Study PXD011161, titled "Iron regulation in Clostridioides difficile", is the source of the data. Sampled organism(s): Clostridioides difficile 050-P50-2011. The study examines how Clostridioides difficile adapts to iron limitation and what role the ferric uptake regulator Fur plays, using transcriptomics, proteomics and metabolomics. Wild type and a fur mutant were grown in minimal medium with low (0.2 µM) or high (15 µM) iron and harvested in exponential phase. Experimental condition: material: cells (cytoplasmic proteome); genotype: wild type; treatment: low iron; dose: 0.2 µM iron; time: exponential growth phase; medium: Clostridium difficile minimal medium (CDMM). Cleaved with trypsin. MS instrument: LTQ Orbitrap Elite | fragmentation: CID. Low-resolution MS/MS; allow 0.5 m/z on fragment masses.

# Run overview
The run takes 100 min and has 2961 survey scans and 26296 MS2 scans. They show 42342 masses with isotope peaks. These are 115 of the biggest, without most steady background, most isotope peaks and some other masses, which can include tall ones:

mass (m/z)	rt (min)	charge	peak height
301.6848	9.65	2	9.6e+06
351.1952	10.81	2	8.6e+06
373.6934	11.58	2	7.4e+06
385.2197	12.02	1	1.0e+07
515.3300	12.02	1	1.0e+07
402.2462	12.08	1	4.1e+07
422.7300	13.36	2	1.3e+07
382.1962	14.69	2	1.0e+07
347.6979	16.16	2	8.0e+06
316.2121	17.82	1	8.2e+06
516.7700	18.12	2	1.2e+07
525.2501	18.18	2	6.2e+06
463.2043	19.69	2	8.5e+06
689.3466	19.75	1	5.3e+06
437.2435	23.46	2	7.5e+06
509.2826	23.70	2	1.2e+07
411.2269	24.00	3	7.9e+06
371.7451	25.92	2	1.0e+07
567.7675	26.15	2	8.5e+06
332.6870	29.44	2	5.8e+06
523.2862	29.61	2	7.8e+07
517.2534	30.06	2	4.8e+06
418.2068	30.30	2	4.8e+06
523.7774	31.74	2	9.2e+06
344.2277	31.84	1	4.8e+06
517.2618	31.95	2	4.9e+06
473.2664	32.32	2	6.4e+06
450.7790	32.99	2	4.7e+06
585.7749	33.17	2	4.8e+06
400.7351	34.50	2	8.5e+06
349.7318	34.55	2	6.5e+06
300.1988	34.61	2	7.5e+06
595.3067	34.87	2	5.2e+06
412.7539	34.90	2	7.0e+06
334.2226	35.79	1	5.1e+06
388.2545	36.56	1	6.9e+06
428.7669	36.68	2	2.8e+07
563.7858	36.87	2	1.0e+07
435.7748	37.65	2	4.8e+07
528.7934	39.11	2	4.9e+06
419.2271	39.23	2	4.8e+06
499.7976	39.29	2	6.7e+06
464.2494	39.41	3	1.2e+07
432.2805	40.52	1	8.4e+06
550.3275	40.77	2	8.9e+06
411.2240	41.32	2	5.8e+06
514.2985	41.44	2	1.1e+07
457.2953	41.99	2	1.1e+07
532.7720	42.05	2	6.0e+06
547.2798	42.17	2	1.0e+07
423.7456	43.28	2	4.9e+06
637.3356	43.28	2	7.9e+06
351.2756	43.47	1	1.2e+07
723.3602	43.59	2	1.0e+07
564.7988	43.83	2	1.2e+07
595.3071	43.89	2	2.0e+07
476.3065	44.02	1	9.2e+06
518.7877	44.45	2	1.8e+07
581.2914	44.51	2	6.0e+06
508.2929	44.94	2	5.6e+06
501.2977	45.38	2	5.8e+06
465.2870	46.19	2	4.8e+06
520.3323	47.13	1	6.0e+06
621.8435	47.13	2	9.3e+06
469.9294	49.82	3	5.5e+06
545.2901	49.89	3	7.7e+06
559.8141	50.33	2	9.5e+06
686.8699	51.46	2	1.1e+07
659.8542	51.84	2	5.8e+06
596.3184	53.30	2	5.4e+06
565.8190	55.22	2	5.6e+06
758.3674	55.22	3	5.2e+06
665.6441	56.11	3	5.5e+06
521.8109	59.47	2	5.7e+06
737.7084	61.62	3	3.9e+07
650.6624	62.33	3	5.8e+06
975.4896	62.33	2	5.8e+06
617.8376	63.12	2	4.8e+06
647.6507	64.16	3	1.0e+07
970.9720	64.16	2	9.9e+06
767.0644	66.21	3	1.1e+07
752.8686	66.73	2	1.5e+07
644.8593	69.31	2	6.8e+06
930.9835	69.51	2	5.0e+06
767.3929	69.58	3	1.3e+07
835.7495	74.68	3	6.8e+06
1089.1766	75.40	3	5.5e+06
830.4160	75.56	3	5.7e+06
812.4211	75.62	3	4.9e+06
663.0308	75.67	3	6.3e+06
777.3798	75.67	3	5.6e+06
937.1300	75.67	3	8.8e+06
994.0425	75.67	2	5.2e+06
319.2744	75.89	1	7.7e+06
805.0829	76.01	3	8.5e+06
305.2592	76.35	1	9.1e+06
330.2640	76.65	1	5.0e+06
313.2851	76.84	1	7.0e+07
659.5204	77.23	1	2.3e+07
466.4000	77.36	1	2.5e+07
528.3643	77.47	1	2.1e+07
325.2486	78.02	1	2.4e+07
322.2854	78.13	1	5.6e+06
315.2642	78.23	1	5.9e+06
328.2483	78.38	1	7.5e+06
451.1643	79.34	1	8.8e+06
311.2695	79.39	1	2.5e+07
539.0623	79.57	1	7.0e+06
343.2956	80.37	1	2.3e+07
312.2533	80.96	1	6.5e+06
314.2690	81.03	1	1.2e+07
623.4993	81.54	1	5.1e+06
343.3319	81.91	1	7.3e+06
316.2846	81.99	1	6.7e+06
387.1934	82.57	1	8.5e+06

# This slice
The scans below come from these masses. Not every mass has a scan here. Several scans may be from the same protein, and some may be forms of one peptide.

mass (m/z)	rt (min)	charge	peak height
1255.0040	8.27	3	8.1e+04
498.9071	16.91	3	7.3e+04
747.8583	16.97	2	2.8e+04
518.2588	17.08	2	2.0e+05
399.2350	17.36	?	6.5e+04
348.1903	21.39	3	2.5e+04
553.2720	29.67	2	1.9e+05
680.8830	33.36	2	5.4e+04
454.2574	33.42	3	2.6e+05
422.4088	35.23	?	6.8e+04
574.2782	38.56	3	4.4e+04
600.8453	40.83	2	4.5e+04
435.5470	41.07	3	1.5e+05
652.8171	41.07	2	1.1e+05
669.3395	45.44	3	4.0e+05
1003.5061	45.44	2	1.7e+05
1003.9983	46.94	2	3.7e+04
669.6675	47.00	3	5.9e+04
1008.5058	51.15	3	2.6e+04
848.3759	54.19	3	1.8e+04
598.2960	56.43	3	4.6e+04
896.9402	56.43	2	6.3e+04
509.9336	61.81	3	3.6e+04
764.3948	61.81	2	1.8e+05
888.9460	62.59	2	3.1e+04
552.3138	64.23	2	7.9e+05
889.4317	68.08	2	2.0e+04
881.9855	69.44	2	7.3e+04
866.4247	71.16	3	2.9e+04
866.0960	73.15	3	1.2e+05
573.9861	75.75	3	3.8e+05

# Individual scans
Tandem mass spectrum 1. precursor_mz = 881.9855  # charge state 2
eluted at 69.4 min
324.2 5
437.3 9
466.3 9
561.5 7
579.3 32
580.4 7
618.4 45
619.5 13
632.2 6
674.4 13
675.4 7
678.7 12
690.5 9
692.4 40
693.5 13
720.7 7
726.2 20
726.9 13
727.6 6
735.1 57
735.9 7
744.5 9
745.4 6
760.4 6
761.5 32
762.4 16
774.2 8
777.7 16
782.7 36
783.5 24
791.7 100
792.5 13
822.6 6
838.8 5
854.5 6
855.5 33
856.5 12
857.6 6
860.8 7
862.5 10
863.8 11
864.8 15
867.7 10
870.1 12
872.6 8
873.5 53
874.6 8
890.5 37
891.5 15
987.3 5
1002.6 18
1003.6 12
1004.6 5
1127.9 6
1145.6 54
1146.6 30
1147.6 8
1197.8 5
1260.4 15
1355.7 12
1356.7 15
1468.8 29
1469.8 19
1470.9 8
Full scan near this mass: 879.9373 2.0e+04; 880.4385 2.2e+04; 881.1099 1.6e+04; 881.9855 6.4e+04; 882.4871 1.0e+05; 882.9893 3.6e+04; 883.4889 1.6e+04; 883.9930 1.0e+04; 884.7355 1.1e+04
Peptide matches:
- KIYENIEPGTPIILY | 99%
Peak annotations:
- y5, 618.4
- y5 iso1, 619.5
- b12(2+), 678.7
- b13(2+), 735.1
- b6-NH3, 744.5
- b6, 761.5
- b6 iso1, 762.4
- b14(2+), 791.7
- a7, 862.5
- b7-H2O, 872.6
- y8, 873.5
- y8 iso1, 874.6
- b7, 890.5
- b7 iso1, 891.5
- y9, 1002.6
- y9 iso1, 1003.6
- b10, 1145.6
- b10 iso1, 1146.6
- b12, 1355.7
- b13, 1468.8
- b13 iso1, 1469.8

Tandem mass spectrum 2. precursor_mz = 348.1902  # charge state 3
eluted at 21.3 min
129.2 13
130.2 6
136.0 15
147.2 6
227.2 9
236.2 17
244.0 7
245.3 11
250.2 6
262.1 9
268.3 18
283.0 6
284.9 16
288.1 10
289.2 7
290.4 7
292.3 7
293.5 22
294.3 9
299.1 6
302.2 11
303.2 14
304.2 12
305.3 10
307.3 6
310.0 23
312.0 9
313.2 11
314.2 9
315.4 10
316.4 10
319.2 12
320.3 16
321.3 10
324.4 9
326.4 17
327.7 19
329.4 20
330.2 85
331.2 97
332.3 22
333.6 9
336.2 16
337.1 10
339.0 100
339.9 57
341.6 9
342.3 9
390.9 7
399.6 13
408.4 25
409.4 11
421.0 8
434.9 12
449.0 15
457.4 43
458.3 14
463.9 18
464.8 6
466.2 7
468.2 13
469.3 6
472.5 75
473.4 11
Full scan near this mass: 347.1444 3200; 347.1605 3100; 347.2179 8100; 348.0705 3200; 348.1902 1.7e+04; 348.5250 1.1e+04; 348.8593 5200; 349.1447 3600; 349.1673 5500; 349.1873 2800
Peptide matches:
- VKKDDFYK | 98%
Peak annotations:
- immonium Y, 136.0
- y1, 147.2
- b4(2+), 236.2
- y2-H2O, 292.3
- y6(2+), 408.4
- b7(2+), 449.0
- y3, 457.4
- y3 iso1, 458.3
- y7(2+), 472.5

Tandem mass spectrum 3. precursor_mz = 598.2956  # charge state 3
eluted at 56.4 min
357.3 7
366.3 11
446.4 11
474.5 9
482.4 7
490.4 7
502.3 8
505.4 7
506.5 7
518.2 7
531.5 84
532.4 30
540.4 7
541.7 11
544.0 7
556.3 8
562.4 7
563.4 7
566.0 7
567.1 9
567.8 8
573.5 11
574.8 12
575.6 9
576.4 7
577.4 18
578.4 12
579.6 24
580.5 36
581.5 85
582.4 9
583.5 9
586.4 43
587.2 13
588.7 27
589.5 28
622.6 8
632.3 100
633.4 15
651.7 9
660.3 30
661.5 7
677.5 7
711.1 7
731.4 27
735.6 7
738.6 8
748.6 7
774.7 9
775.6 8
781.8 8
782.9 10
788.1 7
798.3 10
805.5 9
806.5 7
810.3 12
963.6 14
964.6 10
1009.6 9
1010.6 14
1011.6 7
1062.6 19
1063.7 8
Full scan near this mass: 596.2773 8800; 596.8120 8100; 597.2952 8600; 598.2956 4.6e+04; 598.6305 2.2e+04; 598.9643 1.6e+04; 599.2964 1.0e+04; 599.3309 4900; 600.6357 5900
Peptide matches:
- NGEM[Oxidation]LVSTDVVTGDLAR | 90%
Peak annotations:
- y7(2+), 366.3
- y4, 474.5
- b9(2+), 482.4
- y5, 531.5
- y5 iso1, 532.4
- b11(2+), 581.5
- y6, 632.3
- y6 iso1, 633.4
- b6 or b13(2+), 660.3
- y7, 731.4
- b15(2+), 774.7
- b16(2+), 810.3
- b9, 963.6
- b9 iso1, 964.6
- b10, 1062.6
- b10 iso1, 1063.7

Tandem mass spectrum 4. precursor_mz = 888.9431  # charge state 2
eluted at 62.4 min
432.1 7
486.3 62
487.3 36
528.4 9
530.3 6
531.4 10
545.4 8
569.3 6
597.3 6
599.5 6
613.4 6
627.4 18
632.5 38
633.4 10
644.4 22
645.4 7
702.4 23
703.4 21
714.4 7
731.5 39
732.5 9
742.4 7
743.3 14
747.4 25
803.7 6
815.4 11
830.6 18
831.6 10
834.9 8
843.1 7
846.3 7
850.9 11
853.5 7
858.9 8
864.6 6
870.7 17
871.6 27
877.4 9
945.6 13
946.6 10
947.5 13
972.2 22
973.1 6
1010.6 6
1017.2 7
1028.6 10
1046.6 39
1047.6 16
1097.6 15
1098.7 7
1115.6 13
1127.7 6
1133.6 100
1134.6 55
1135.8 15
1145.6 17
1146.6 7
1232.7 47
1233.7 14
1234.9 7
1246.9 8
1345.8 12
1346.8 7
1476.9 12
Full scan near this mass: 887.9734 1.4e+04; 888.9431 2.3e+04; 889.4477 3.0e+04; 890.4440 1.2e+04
Compared with scan 3, this peptide measures about 15.99 Da lighter. Shared peaks include that scan's y5, y6 and y7. Moved by the same mass: scan 3's b9 to 947.5.
Peptide matches:
- NGEMLVSTDVVTGDLAR | 99%
Peak annotations:
- b4, 432.1
- b5-NH3, 528.4
- y5, 531.4
- b5, 545.4
- b6-NH3, 627.4
- y6, 632.5
- y6 iso1, 633.4
- b6, 644.4
- b6 iso1, 645.4
- y7, 731.5
- y7 iso1, 732.5
- y15(2+), 803.7
- b8-NH3, 815.4
- y8, 830.6
- y8 iso1, 831.6
- y9, 945.6
- y9 iso1, 946.6
- b9, 947.5
- y10-H2O or b10-H2O, 1028.6
- y10 or b10, 1046.6
- y11-H2O, 1115.6
- b11-H2O, 1127.7
- y11, 1133.6
- y11 iso1, 1134.6
- b11, 1145.6
- b11 iso1, 1146.6
- y12, 1232.7
- y12 iso1, 1233.7
- b12, 1246.9
- y13, 1345.8
- y13 iso1, 1346.8
- y14, 1476.9

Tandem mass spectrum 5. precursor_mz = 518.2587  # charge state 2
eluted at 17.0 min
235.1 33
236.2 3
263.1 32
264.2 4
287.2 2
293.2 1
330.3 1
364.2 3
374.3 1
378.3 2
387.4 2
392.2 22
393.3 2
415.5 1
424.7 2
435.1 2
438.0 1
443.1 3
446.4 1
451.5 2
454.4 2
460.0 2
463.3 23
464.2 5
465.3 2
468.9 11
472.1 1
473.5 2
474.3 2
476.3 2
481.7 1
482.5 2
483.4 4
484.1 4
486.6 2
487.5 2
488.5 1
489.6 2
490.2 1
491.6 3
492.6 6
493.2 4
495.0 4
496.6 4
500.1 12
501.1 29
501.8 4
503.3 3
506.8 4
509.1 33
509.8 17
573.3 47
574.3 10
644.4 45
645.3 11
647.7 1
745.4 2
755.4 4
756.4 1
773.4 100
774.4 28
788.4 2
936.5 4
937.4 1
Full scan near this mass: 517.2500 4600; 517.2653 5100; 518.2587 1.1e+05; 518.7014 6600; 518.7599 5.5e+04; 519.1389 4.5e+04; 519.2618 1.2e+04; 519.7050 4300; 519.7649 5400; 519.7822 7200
Peptide matches:
- VYEAPNNTK | 99%
Peak annotations:
- a2, 235.1
- b2, 263.1
- y5(2+), 287.2
- a3, 364.2
- y7(2+), 387.4
- b3, 392.2
- b3 iso1, 393.3
- b4, 463.3
- b4 iso1, 464.2
- y8(2+), 468.9
- prec-H2O(2+), 509.1
- y5, 573.3
- y5 iso1, 574.3
- y6, 644.4
- y6 iso1, 645.3
- y7-H2O, 755.4
- y7, 773.4
- y7 iso1, 774.4
- b7, 788.4
- y8, 936.5
- y8 iso1, 937.4

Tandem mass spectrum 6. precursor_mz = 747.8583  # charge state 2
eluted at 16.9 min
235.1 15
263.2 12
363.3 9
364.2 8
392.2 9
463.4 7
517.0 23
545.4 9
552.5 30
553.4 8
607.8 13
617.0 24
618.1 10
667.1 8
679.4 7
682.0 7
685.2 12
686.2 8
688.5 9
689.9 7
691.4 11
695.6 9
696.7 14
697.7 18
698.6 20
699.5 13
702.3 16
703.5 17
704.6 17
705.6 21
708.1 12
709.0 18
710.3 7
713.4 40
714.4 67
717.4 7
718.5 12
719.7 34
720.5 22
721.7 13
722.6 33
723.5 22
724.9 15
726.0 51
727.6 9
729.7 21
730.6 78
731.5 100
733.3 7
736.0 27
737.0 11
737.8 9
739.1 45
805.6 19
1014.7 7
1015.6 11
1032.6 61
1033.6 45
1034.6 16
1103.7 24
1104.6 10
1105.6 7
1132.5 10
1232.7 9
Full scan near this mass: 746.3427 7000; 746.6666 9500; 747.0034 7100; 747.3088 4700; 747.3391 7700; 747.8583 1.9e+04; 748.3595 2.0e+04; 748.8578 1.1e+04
Against scan 5, the neutral mass is about 459.20 Da heavier. Recurring here: that scan's b2, b3 and b4. Moved by the same mass, divided by the ion's charge: that scan's y5 to 1032.6 (y9 here), y5(2+) to 517.0 (y9(2+) here), y6 to 1103.7 (y10 here), y7 to 1232.7 (y11 here), y7(2+) to 617.0 (y11(2+) here).
Peptide matches:
- VYEAPNNTKDSEK | 90%
Peak annotations:
- a2, 235.1
- b2, 263.2
- y3, 363.3
- b3, 392.2
- b4, 463.4
- y9(2+), 517.0
- y10(2+), 552.5
- y11(2+), 617.0
- y12(2+), 698.6
- prec-H2O(2+), 739.1
- y9, 1032.6
- y9 iso1, 1033.6
- y10, 1103.7
- y10 iso1, 1104.6
- b10, 1132.5
- y11, 1232.7

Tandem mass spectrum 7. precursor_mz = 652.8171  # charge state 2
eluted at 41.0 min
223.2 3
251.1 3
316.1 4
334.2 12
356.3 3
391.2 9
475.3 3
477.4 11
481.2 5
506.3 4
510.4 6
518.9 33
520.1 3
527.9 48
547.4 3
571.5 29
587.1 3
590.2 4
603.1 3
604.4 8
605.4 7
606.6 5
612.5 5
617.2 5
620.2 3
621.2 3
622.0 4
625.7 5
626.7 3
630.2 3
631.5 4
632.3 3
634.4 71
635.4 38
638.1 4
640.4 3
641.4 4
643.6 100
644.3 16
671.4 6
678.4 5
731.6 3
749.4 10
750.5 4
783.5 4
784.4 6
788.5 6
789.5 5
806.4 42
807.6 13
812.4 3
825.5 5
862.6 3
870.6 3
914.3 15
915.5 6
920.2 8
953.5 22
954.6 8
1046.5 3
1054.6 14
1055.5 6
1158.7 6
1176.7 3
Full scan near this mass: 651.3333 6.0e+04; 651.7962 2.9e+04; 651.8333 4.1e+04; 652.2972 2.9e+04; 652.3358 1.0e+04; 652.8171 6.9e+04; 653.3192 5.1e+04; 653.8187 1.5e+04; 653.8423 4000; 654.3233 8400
Peptide matches:
- YSTFGDSRPFK | 99%
Peak annotations:
- a2, 223.2
- b2, 251.1
- b3-H2O, 334.2
- y3, 391.2
- y8(2+), 477.4
- b4-H2O, 481.2
- y9-H2O(2+), 518.9
- y9(2+), 527.9
- y4, 547.4
- y10(2+), 571.5
- y5, 634.4
- y5 iso1, 635.4
- prec-H2O(2+), 643.6
- b6, 671.4
- y6, 749.4
- y6 iso1, 750.5
- y7-H2O, 788.5
- y7, 806.4
- y7 iso1, 807.6
- b8, 914.3
- b8 iso1, 915.5
- y8, 953.5
- y8 iso1, 954.6
- y9, 1054.6
- y9 iso1, 1055.5
- b10, 1158.7

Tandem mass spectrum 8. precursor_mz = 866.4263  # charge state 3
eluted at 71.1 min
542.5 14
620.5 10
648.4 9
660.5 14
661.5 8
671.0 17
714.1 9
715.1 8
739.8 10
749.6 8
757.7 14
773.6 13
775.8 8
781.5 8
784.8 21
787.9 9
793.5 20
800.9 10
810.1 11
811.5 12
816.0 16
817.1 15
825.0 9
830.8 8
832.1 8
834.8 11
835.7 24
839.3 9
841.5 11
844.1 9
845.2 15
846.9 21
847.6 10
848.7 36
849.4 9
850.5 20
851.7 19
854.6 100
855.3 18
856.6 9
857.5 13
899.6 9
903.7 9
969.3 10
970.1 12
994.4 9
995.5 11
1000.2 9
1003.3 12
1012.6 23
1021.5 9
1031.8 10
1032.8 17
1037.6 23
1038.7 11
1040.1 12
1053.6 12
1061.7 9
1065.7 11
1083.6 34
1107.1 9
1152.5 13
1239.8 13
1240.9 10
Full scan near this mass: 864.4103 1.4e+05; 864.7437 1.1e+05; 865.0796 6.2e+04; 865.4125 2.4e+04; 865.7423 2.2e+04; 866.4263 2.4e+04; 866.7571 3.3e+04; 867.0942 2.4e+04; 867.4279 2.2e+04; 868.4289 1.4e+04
Peptide matches:
- TVEQVNDLLASSTN[Deamidated]SYTLNLEER | 80%
Peak annotations:
- y5, 660.5
- y11(2+) or b13-H2O(2+), 671.0
- y6, 773.6
- y14(2+), 793.5
- b8, 899.6
- b9, 1012.6
- y8, 1037.6
- y8 iso1, 1038.7
- b10, 1083.6
- y10, 1239.8
- y10 iso1, 1240.9

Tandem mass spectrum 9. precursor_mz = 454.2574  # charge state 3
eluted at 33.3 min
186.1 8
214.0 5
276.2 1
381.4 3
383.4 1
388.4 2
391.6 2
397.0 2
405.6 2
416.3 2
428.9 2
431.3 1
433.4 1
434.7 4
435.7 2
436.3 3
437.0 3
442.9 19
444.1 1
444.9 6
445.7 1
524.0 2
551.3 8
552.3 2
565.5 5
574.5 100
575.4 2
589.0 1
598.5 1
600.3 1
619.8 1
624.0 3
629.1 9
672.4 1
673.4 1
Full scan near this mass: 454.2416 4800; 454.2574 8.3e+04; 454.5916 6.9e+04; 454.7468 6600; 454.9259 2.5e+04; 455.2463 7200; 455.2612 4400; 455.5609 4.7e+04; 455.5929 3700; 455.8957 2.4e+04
Peptide matches:
- NVTREPIYIQK | 99%
Peak annotations:
- a2, 186.1
- b2, 214.0
- y6(2+), 381.4
- y3, 388.4
- y8(2+), 524.0
- y4, 551.3
- y4 iso1, 552.3
- y9(2+), 574.5
- y10(2+), 624.0

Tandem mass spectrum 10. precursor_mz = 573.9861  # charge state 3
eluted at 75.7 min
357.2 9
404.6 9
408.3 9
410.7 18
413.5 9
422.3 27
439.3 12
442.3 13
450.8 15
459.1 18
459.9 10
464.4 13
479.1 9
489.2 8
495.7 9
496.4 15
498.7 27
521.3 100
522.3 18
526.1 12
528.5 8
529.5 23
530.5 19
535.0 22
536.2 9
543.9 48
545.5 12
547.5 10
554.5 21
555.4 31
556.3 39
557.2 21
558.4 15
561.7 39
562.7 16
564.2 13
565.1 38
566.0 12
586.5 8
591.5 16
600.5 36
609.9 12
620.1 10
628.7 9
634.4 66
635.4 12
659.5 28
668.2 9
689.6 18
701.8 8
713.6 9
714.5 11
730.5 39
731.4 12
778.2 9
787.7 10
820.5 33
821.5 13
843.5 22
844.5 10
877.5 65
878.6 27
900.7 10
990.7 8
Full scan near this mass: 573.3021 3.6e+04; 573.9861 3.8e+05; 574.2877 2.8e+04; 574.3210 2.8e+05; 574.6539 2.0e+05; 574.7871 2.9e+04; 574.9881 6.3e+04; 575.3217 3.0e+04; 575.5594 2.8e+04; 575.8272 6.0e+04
Peptide matches:
- IKDSQSAIGWIGGIFK | 99%
Peak annotations:
- b3, 357.2
- b8(2+), 422.3
- y8(2+), 439.3
- b9(2+), 450.8
- y4, 464.4
- y9(2+), 495.7
- y5, 521.3
- y5 iso1, 522.3
- b10(2+), 543.9
- b11(2+), 600.5
- y6, 634.4
- y6 iso1, 635.4
- b7, 730.5
- b7 iso1, 731.4
- b15(2+), 787.7
- y7, 820.5
- y7 iso1, 821.5
- b8, 843.5
- b8 iso1, 844.5
- y8, 877.5
- y8 iso1, 878.6
- y9, 990.7

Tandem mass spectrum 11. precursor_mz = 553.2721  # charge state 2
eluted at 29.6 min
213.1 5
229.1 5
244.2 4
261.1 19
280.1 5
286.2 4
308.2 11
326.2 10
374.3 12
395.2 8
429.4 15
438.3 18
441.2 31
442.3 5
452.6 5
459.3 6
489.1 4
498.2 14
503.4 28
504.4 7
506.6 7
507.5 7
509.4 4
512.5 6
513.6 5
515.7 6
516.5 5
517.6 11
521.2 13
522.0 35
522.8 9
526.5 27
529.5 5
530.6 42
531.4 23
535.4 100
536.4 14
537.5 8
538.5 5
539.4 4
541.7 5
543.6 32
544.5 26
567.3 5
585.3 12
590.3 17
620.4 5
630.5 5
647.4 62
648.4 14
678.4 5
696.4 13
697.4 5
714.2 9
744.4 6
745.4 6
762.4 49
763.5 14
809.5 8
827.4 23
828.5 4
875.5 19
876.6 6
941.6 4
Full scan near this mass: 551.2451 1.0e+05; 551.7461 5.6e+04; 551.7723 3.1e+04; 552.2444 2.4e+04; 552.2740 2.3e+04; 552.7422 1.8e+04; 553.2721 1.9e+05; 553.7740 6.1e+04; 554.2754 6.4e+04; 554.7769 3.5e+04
Peptide matches:
- ETLDGSEINK | 99%
Peak annotations:
- b2-H2O, 213.1
- y2-NH3, 244.2
- y2, 261.1
- b3-H2O, 326.2
- y3, 374.3
- y8(2+), 438.3
- b4-H2O, 441.2
- b4, 459.3
- b5-H2O, 498.2
- y4, 503.4
- y4 iso1, 504.4
- b6-H2O, 585.3
- y5, 590.3
- y6-NH3, 630.5
- y6, 647.4
- y6 iso1, 648.4
- y7-H2O, 744.4
- y7-NH3, 745.4
- y7, 762.4
- y7 iso1, 763.5
- b8-H2O, 827.4
- b8-H2O iso1, 828.5
- y8, 875.5
- y8 iso1, 876.6
- b9-H2O, 941.6

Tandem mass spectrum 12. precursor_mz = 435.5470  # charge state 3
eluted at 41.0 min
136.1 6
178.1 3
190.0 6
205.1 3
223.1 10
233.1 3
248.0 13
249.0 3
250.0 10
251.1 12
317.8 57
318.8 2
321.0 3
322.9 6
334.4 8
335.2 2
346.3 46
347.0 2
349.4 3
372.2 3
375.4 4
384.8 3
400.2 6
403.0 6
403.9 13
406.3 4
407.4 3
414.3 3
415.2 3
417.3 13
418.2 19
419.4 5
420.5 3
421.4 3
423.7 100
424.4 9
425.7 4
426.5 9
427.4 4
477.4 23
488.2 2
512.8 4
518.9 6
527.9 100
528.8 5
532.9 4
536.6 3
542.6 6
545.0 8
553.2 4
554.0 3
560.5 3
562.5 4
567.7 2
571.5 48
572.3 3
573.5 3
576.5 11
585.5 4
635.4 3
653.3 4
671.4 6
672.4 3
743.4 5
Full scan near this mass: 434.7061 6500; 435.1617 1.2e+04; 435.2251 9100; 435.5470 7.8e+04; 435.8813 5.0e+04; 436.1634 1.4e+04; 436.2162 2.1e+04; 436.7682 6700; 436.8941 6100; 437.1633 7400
The same neutral mass as scan 7, at another charge and at about the same time. Recurring here: scan 7's b2, b6, y8(2+), y9(2+) and y10(2+).
Peptide matches:
- YSTFGDSRPFK | 99%
Peak annotations:
- a2, 223.1
- b2, 251.1
- y5(2+), 317.8
- y7(2+), 403.9
- y8(2+), 477.4
- y9(2+), 527.9
- y10(2+), 571.5
- b6, 671.4
- b6 iso1, 672.4

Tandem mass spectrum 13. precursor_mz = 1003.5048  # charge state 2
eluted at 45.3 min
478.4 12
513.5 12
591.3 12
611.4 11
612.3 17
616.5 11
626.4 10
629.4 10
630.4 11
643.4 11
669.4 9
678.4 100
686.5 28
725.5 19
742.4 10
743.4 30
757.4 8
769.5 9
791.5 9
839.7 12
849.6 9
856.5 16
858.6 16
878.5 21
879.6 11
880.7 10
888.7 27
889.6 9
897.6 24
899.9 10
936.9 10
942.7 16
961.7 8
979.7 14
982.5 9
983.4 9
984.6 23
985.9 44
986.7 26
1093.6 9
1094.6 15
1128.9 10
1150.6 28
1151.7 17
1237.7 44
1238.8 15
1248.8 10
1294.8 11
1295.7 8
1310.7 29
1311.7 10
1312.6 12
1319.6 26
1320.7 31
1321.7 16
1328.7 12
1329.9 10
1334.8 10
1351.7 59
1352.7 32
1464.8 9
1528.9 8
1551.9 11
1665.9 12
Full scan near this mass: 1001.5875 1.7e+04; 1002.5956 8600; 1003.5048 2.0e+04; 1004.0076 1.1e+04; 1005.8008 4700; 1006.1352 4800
Peptide matches:
- LVQNSINSGNTSISLDESK | 99%
Peak annotations:
- y4, 478.4
- y5, 591.3
- y6, 678.4
- b7, 769.5
- y7, 791.5
- b8, 856.5
- y8, 878.5
- y8 iso1, 879.6
- y17(2+), 897.6
- y9, 979.7
- y10, 1093.6
- y11, 1150.6
- y11 iso1, 1151.7
- y12, 1237.7
- y12 iso1, 1238.8
- b13-H2O, 1310.7
- b13, 1328.7
- b13 iso1, 1329.9
- y13, 1351.7
- y13 iso1, 1352.7
- y14, 1464.8
- b15, 1528.9
- y15, 1551.9
- y16, 1665.9

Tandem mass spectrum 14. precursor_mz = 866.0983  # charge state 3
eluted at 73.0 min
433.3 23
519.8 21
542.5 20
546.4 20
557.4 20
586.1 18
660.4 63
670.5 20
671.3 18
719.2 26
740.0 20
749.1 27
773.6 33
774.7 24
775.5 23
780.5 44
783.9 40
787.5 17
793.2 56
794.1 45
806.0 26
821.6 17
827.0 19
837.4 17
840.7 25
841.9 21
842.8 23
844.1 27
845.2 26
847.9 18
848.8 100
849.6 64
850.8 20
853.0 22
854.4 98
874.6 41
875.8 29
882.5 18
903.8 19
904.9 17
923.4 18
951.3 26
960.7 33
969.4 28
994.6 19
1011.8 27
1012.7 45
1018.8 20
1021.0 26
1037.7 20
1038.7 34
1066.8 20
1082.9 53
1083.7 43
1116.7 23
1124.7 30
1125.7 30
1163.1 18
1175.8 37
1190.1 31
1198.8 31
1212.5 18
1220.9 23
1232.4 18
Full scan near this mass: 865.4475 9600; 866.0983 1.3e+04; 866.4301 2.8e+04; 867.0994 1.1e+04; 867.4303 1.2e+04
Peptide matches:
- TVEQVNDLLASSTNSYTLNLEER | 99%
Peak annotations:
- y3, 433.3
- y4, 546.4
- b5, 557.4
- b11(2+), 586.1
- y5, 660.4
- y11(2+), 670.5
- y6, 773.6
- b15(2+), 780.5
- y14(2+), 793.2
- y7, 874.6
- b8-NH3, 882.5
- b18(2+), 969.4
- b9-H2O, 994.6
- b9, 1012.7
- y18(2+), 1021.0
- y8, 1037.7
- b20(2+), 1082.9
- b10, 1083.7
- y9, 1124.7
- y21(2+), 1198.8

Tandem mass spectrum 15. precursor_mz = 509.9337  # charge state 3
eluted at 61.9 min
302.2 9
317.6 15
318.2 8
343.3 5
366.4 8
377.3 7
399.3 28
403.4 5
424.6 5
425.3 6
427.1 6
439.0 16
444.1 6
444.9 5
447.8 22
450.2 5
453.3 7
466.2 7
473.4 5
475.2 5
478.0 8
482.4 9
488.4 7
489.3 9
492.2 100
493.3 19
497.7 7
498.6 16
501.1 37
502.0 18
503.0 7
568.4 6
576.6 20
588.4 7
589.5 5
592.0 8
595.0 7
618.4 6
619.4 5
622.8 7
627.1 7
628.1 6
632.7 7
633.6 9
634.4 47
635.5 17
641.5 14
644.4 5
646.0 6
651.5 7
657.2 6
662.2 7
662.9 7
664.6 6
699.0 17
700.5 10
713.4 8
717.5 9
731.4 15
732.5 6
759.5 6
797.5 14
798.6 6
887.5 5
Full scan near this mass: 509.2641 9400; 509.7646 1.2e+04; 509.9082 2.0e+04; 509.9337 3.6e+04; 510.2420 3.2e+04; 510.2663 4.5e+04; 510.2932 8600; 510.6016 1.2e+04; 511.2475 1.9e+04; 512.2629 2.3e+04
Peptide matches:
- GFATPSGIYPLNYK | 99%
Peak annotations:
- b8(2+), 366.4
- b4, 377.3
- y6(2+), 399.3
- b9-H2O(2+), 439.0
- b9(2+), 447.8
- y10(2+), 576.6
- b7, 618.4
- y11(2+), 627.1
- y5, 634.4
- y5 iso1, 635.5
- b8, 731.4
- b8 iso1, 732.5
- y6, 797.5
- y6 iso1, 798.6

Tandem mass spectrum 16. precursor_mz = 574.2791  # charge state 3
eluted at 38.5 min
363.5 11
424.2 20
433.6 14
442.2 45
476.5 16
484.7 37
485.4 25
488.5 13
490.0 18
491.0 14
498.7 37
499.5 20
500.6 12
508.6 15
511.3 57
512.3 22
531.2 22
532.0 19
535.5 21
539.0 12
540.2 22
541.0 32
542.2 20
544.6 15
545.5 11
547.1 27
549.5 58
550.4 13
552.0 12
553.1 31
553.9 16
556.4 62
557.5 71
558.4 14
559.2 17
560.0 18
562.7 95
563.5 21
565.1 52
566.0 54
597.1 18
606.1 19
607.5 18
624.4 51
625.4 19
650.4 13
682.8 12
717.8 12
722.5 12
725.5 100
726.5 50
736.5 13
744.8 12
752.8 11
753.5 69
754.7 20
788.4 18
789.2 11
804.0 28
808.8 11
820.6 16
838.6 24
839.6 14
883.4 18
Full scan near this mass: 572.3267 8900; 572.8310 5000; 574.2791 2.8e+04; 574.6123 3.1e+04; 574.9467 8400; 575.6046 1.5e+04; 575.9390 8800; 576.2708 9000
Peptide matches:
- SKEYNNM[Oxidation]ITLSYNK | 99%
Peak annotations:
- y3, 424.2
- b7(2+), 442.2
- b8(2+), 498.7
- y4, 511.3
- y4 iso1, 512.3
- b9(2+), 549.5
- b10(2+), 606.1
- y5, 624.4
- y5 iso1, 625.4
- y6, 725.5
- y6 iso1, 726.5
- b6, 736.5
- y12(2+), 753.5
- y7, 838.6
- y7 iso1, 839.6
- b7, 883.4

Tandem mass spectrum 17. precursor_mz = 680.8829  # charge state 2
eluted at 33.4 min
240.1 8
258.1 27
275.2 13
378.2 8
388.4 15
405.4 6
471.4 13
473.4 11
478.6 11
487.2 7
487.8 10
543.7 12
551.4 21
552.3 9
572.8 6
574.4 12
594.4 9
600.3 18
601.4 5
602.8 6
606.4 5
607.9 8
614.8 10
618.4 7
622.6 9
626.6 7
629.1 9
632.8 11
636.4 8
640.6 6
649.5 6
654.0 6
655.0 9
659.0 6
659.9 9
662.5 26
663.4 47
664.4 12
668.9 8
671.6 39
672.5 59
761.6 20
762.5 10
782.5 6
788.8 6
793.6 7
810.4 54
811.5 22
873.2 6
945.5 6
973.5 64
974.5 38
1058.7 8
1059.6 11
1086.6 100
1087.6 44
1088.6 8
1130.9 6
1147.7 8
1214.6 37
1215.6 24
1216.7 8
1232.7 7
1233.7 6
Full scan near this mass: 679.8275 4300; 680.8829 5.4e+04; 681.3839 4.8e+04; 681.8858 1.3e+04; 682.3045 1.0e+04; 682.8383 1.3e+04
Same neutral mass as scan 9, in a different charge state and at about the same time. Recurring here: scan 9's y3, y4 and y9(2+).
Peptide matches:
- NVTREPIYIQK | 99%
Peak annotations:
- y2-NH3, 258.1
- y2, 275.2
- y3, 388.4
- b4, 471.4
- y4, 551.4
- y4 iso1, 552.3
- y9(2+), 574.4
- b5, 600.3
- b5 iso1, 601.4
- b10(2+), 607.9
- y5, 664.4
- prec-H2O(2+), 671.6
- y6, 761.6
- y6 iso1, 762.5
- a7, 782.5
- b7, 810.4
- b7 iso1, 811.5
- a8, 945.5
- b8, 973.5
- b8 iso1, 974.5
- a9, 1058.7
- b9, 1086.6
- b9 iso1, 1087.6
- y9, 1147.7
- b10, 1214.6
- b10 iso1, 1215.6

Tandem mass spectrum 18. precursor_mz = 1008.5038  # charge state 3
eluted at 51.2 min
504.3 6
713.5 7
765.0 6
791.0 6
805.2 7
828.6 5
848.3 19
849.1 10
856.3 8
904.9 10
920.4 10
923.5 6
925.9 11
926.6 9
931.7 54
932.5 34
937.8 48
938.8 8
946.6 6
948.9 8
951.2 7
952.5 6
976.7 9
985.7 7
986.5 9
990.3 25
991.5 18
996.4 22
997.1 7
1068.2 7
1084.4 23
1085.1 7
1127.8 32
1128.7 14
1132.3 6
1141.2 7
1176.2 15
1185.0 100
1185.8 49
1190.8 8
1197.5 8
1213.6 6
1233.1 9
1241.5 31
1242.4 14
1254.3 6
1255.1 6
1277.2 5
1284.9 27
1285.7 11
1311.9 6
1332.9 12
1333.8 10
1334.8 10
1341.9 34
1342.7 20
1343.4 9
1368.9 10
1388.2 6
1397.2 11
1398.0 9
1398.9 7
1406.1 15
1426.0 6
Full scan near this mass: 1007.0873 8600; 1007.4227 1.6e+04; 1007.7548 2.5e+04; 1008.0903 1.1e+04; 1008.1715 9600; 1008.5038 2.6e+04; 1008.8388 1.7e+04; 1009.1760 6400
Peptide matches:
- LVQNSINSGNTSISLDESKVYEAPN[Deamidated]NTK | 45%
- LVQNSINSGNTSISLDESKVYEAPNN[Deamidated]TK | 40%
Peak annotations for the first candidate:
- b15(2+), 765.0
- y14(2+), 805.2
- y15(2+), 848.3
- b8, 856.3
- y16(2+), 904.9
- y8-NH3, 920.4
- y26(3+) or y8, 937.8
- y17(2+), 948.9
- b19-H2O(2+), 985.7
- y20(2+), 1084.4
- y21(2+), 1127.8
- y22-H2O(2+), 1176.2
- y22(2+), 1185.0
- y23(2+), 1241.5
- y25(2+), 1341.9
- y26-H2O(2+), 1397.2
- y26(2+), 1406.1

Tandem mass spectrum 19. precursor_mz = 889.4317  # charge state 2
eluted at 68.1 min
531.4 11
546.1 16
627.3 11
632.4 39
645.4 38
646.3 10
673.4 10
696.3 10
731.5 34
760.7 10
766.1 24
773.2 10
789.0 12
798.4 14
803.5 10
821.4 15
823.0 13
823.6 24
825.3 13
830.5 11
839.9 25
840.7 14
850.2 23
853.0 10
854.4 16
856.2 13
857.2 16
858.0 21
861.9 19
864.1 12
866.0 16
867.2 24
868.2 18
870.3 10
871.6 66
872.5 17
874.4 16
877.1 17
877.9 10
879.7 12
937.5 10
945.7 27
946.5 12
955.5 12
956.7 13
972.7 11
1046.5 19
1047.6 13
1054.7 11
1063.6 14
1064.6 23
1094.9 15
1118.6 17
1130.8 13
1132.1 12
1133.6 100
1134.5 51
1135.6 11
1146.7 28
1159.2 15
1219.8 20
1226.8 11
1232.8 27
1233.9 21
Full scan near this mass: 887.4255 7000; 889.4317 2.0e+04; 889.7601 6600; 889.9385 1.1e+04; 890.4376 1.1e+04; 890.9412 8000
Relative to scan 4, this peptide measures about 0.98 Da heavier. Shared peaks include scan 4's y5, y6, y7, y8, y9, y11 and y12.
Peptide matches:
- N[Deamidated]GEMLVSTDVVTGDLAR | 98%
Peak annotations:
- y5, 531.4
- b6-H2O, 627.3
- y6, 632.4
- b6, 645.4
- b6 iso1, 646.3
- y7, 731.5
- y8, 830.5
- y9, 945.7
- y9 iso1, 946.5
- y10, 1046.5
- y11, 1133.6
- y11 iso1, 1134.5
- b11, 1146.7
- y12, 1232.8
- y12 iso1, 1233.9

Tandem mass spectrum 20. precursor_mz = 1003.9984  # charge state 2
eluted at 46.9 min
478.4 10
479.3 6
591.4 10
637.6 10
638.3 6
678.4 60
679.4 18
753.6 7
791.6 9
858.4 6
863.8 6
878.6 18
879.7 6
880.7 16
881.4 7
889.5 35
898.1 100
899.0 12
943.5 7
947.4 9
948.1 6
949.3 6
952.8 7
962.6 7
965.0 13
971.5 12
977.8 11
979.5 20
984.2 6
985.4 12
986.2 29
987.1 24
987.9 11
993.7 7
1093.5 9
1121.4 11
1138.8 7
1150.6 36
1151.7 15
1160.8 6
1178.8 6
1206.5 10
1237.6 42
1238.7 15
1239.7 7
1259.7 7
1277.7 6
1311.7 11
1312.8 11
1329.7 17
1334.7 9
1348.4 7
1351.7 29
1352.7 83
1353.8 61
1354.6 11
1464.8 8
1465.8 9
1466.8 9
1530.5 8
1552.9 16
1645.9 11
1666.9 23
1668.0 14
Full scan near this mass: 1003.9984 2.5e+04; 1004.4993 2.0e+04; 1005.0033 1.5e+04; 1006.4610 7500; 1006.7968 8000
Relative to scan 13, the neutral mass is about 0.99 Da heavier. Recurring here: that scan's y5, y6, y7, y8, y9, y10, y11 and y12.
Peptide matches:
- LVQNSIN[Deamidated]SGNTSISLDESK | 85%
- LVQN[Deamidated]SINSGNTSISLDESK | 5%
Peak annotations for the first candidate:
- y4, 478.4
- y5, 591.4
- b6-H2O, 637.6
- y6, 678.4
- y6 iso1, 679.4
- b7-NH3, 753.6
- y7, 791.6
- y8, 878.6
- y8 iso1, 879.7
- y17(2+), 898.1
- y9-NH3, 962.6
- y9, 979.5
- y10, 1093.5
- y11, 1150.6
- y11 iso1, 1151.7
- y12, 1237.6
- y12 iso1, 1238.7
- b13-H2O, 1311.7
- b13-NH3, 1312.8
- b13, 1329.7
- y13-H2O, 1334.7
- y13, 1352.7
- y13 iso1, 1353.8
- y14, 1465.8
- y14 iso1, 1466.8
- y15, 1552.9
- y16, 1666.9
- y16 iso1, 1668.0

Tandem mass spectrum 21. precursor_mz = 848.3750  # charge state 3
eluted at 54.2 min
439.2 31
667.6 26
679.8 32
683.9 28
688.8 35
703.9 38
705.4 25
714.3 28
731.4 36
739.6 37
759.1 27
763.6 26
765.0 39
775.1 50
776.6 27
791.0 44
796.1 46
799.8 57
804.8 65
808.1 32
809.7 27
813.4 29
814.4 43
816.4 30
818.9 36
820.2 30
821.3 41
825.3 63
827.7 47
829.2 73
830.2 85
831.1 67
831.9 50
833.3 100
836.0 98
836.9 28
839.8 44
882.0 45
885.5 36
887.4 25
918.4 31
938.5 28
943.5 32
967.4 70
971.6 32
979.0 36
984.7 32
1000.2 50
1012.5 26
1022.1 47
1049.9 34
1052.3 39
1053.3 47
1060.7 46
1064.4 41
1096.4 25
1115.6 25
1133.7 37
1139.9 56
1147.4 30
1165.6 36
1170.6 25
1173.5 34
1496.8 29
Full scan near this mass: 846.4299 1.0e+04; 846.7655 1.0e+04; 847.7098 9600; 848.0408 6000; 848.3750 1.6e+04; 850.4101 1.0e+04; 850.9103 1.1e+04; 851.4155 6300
Peptide matches:
- VDSEKNYDITFDNDAM[Oxidation]VEYTR isolated at M+2 | 70%
- VDSEKNYDITFDN[Deamidated]DAM[Oxidation]VEYTR isolated at M+1 | 30%
Peak annotations for the first candidate:
- y3, 439.2
- y11(2+), 688.8
- b12-H2O(2+), 705.4
- b12(2+), 714.3
- y12(2+), 739.6
- y19(3+), 776.6
- y13(2+), 796.1
- y6, 814.4
- b14-NH3(2+) or b14-H2O(2+), 820.2
- b14(2+), 829.2
- y7, 885.5
- y8, 1000.2
- b18(2+), 1052.3
- b9, 1064.4
- y9-H2O, 1096.4
- b19(2+), 1133.7

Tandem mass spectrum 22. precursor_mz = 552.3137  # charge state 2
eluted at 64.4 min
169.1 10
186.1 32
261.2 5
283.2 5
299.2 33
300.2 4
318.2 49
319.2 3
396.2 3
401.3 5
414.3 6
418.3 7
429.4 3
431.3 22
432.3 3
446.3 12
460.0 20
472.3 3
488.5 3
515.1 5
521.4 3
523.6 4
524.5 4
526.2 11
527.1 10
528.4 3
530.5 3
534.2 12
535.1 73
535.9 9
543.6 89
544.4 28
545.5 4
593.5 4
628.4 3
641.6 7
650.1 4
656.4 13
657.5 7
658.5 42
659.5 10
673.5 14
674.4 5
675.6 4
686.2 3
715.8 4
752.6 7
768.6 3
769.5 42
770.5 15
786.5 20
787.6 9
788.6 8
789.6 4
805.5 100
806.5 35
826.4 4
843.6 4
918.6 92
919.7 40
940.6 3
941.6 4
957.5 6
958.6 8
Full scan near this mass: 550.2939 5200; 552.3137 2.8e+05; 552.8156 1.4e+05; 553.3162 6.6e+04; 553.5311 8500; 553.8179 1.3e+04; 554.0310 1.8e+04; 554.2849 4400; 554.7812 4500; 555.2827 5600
Peptide matches:
- GQLFNLLGNK | 99%
Peak annotations:
- b2-NH3, 169.1
- b2, 186.1
- y2, 261.2
- b3, 299.2
- y3, 318.2
- y4-NH3, 414.3
- a4, 418.3
- b4-NH3, 429.4
- y4, 431.3
- y4 iso1, 432.3
- b4, 446.3
- y8(2+), 460.0
- prec-H2O(2+), 543.6
- y5, 544.4
- y5 iso1, 545.5
- b6-NH3, 656.4
- b6-NH3 iso1, 657.5
- y6, 658.5
- y6 iso1, 659.5
- b6, 673.5
- b6 iso1, 674.4
- b7-H2O, 768.6
- b7-NH3, 769.5
- b7-NH3 iso1, 770.5
- b7, 786.5
- b7 iso1, 787.6
- y7, 805.5
- y7 iso1, 806.5
- b8-NH3, 826.4
- b8, 843.6
- y8, 918.6
- y8 iso1, 919.7
- b9-NH3, 940.6
- b9, 957.5

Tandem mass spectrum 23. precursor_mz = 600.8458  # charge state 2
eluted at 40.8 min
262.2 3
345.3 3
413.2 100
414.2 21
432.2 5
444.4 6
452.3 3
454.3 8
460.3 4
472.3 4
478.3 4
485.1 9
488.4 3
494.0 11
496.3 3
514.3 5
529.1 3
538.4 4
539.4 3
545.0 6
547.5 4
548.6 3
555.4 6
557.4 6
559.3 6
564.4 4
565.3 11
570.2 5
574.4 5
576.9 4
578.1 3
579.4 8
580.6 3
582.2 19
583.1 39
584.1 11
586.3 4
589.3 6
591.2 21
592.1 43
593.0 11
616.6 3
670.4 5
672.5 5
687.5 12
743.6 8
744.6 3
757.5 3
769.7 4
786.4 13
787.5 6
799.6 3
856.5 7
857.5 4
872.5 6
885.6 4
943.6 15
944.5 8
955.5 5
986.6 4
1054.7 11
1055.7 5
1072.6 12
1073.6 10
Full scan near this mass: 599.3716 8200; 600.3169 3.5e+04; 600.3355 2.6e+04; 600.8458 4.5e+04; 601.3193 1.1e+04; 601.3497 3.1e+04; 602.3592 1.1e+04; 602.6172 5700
Peptide matches:
- KEAEALVDVVK | 99%
Peak annotations:
- y3, 345.3
- y4, 460.3
- y9(2+), 472.3
- y5, 559.3
- prec-H2O(2+), 592.1
- y6, 672.5
- y7, 743.6
- y7 iso1, 744.6
- b8, 856.5
- b8 iso1, 857.5
- y8, 872.5
- y9, 943.6
- y9 iso1, 944.5
- b9, 955.5
- b10, 1054.7
- y10, 1072.6

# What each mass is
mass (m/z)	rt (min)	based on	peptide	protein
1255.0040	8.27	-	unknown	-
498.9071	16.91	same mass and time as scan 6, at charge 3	VYEAPNNTKDSEK	L,D-transpeptidase/peptidoglycan binding protein (A0A9Q7WSN9)
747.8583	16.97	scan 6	VYEAPNNTKDSEK	L,D-transpeptidase/peptidoglycan binding protein (A0A9Q7WSN9)
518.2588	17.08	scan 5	VYEAPNNTK	L,D-transpeptidase/peptidoglycan binding protein (A0A9Q7WSN9)
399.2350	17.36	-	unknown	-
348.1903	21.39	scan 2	VKKDDFYK	L,D-transpeptidase/peptidoglycan binding protein (A0A9Q7WSN9)
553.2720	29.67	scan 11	ETLDGSEINK	L,D-transpeptidase/peptidoglycan binding protein (A0A9Q7WSN9)
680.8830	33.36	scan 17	NVTREPIYIQK	L,D-transpeptidase/peptidoglycan binding protein (A0A9Q7WSN9)
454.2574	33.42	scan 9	NVTREPIYIQK	L,D-transpeptidase/peptidoglycan binding protein (A0A9Q7WSN9)
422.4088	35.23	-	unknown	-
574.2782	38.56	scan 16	SKEYNNM[Oxidation]ITLSYNK	L,D-transpeptidase/peptidoglycan binding protein (A0A9Q7WSN9)
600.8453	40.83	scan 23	KEAEALVDVVK	L,D-transpeptidase/peptidoglycan binding protein (A0A9Q7WSN9)
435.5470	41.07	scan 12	YSTFGDSRPFK	L,D-transpeptidase/peptidoglycan binding protein (A0A9Q7WSN9)
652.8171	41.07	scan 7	YSTFGDSRPFK	L,D-transpeptidase/peptidoglycan binding protein (A0A9Q7WSN9)
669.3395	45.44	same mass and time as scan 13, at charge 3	LVQNSINSGNTSISLDESK	L,D-transpeptidase/peptidoglycan binding protein (A0A9Q7WSN9)
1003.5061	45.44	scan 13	LVQNSINSGNTSISLDESK	L,D-transpeptidase/peptidoglycan binding protein (A0A9Q7WSN9)
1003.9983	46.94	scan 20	LVQNSIN[Deamidated]SGNTSISLDESK (site uncertain)	L,D-transpeptidase/peptidoglycan binding protein (A0A9Q7WSN9)
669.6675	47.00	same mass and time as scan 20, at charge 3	LVQNSIN[Deamidated]SGNTSISLDESK (site uncertain)	L,D-transpeptidase/peptidoglycan binding protein (A0A9Q7WSN9)
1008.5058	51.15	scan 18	LVQNSINSGNTSISLDESKVYEAPN[Deamidated]NTK (uncertain)	L,D-transpeptidase/peptidoglycan binding protein (A0A9Q7WSN9)
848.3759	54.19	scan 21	VDSEKNYDITFDNDAM[Oxidation]VEYTR isolated at M+2 (uncertain)	L,D-transpeptidase/peptidoglycan binding protein (A0A9Q7WSN9)
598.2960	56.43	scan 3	NGEM[Oxidation]LVSTDVVTGDLAR	L,D-transpeptidase/peptidoglycan binding protein (A0A9Q7WSN9)
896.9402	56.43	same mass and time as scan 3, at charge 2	NGEM[Oxidation]LVSTDVVTGDLAR	L,D-transpeptidase/peptidoglycan binding protein (A0A9Q7WSN9)
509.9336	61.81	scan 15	GFATPSGIYPLNYK	L,D-transpeptidase/peptidoglycan binding protein (A0A9Q7WSN9)
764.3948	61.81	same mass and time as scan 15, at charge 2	GFATPSGIYPLNYK	L,D-transpeptidase/peptidoglycan binding protein (A0A9Q7WSN9)
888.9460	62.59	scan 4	NGEMLVSTDVVTGDLAR	L,D-transpeptidase/peptidoglycan binding protein (A0A9Q7WSN9)
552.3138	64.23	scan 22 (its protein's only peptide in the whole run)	GQLFNLLGNK	Membrane protein (A0AB74R3H5) (rests on one peptide)
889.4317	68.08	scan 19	N[Deamidated]GEMLVSTDVVTGDLAR	L,D-transpeptidase/peptidoglycan binding protein (A0A9Q7WSN9)
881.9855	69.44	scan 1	KIYENIEPGTPIILY	L,D-transpeptidase/peptidoglycan binding protein (A0A9Q7WSN9)
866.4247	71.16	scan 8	TVEQVNDLLASSTN[Deamidated]SYTLNLEER (uncertain)	L,D-transpeptidase/peptidoglycan binding protein (A0A9Q7WSN9), if the peptide is right
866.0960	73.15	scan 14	TVEQVNDLLASSTNSYTLNLEER	L,D-transpeptidase/peptidoglycan binding protein (A0A9Q7WSN9)
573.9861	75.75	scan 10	IKDSQSAIGWIGGIFK	L,D-transpeptidase/peptidoglycan binding protein (A0A9Q7WSN9)

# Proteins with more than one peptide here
- Scans 1, 2, 3, 4, 5, 6, 7, 9, 10, 11, 12, 13, 14, 15, 16, 17, 18, 19, 20, 21 and 23: 16 peptides of L,D-transpeptidase/peptidoglycan binding protein (KRM00_000381, A0A9Q7WSN9). These scans cover residues 57-79, 104-133, 179-218, 243-252, 256-276, 282-292, 314-324, 328-338, 366-396 and 455-469 of its 469 residues. Scan 8 may belong here too.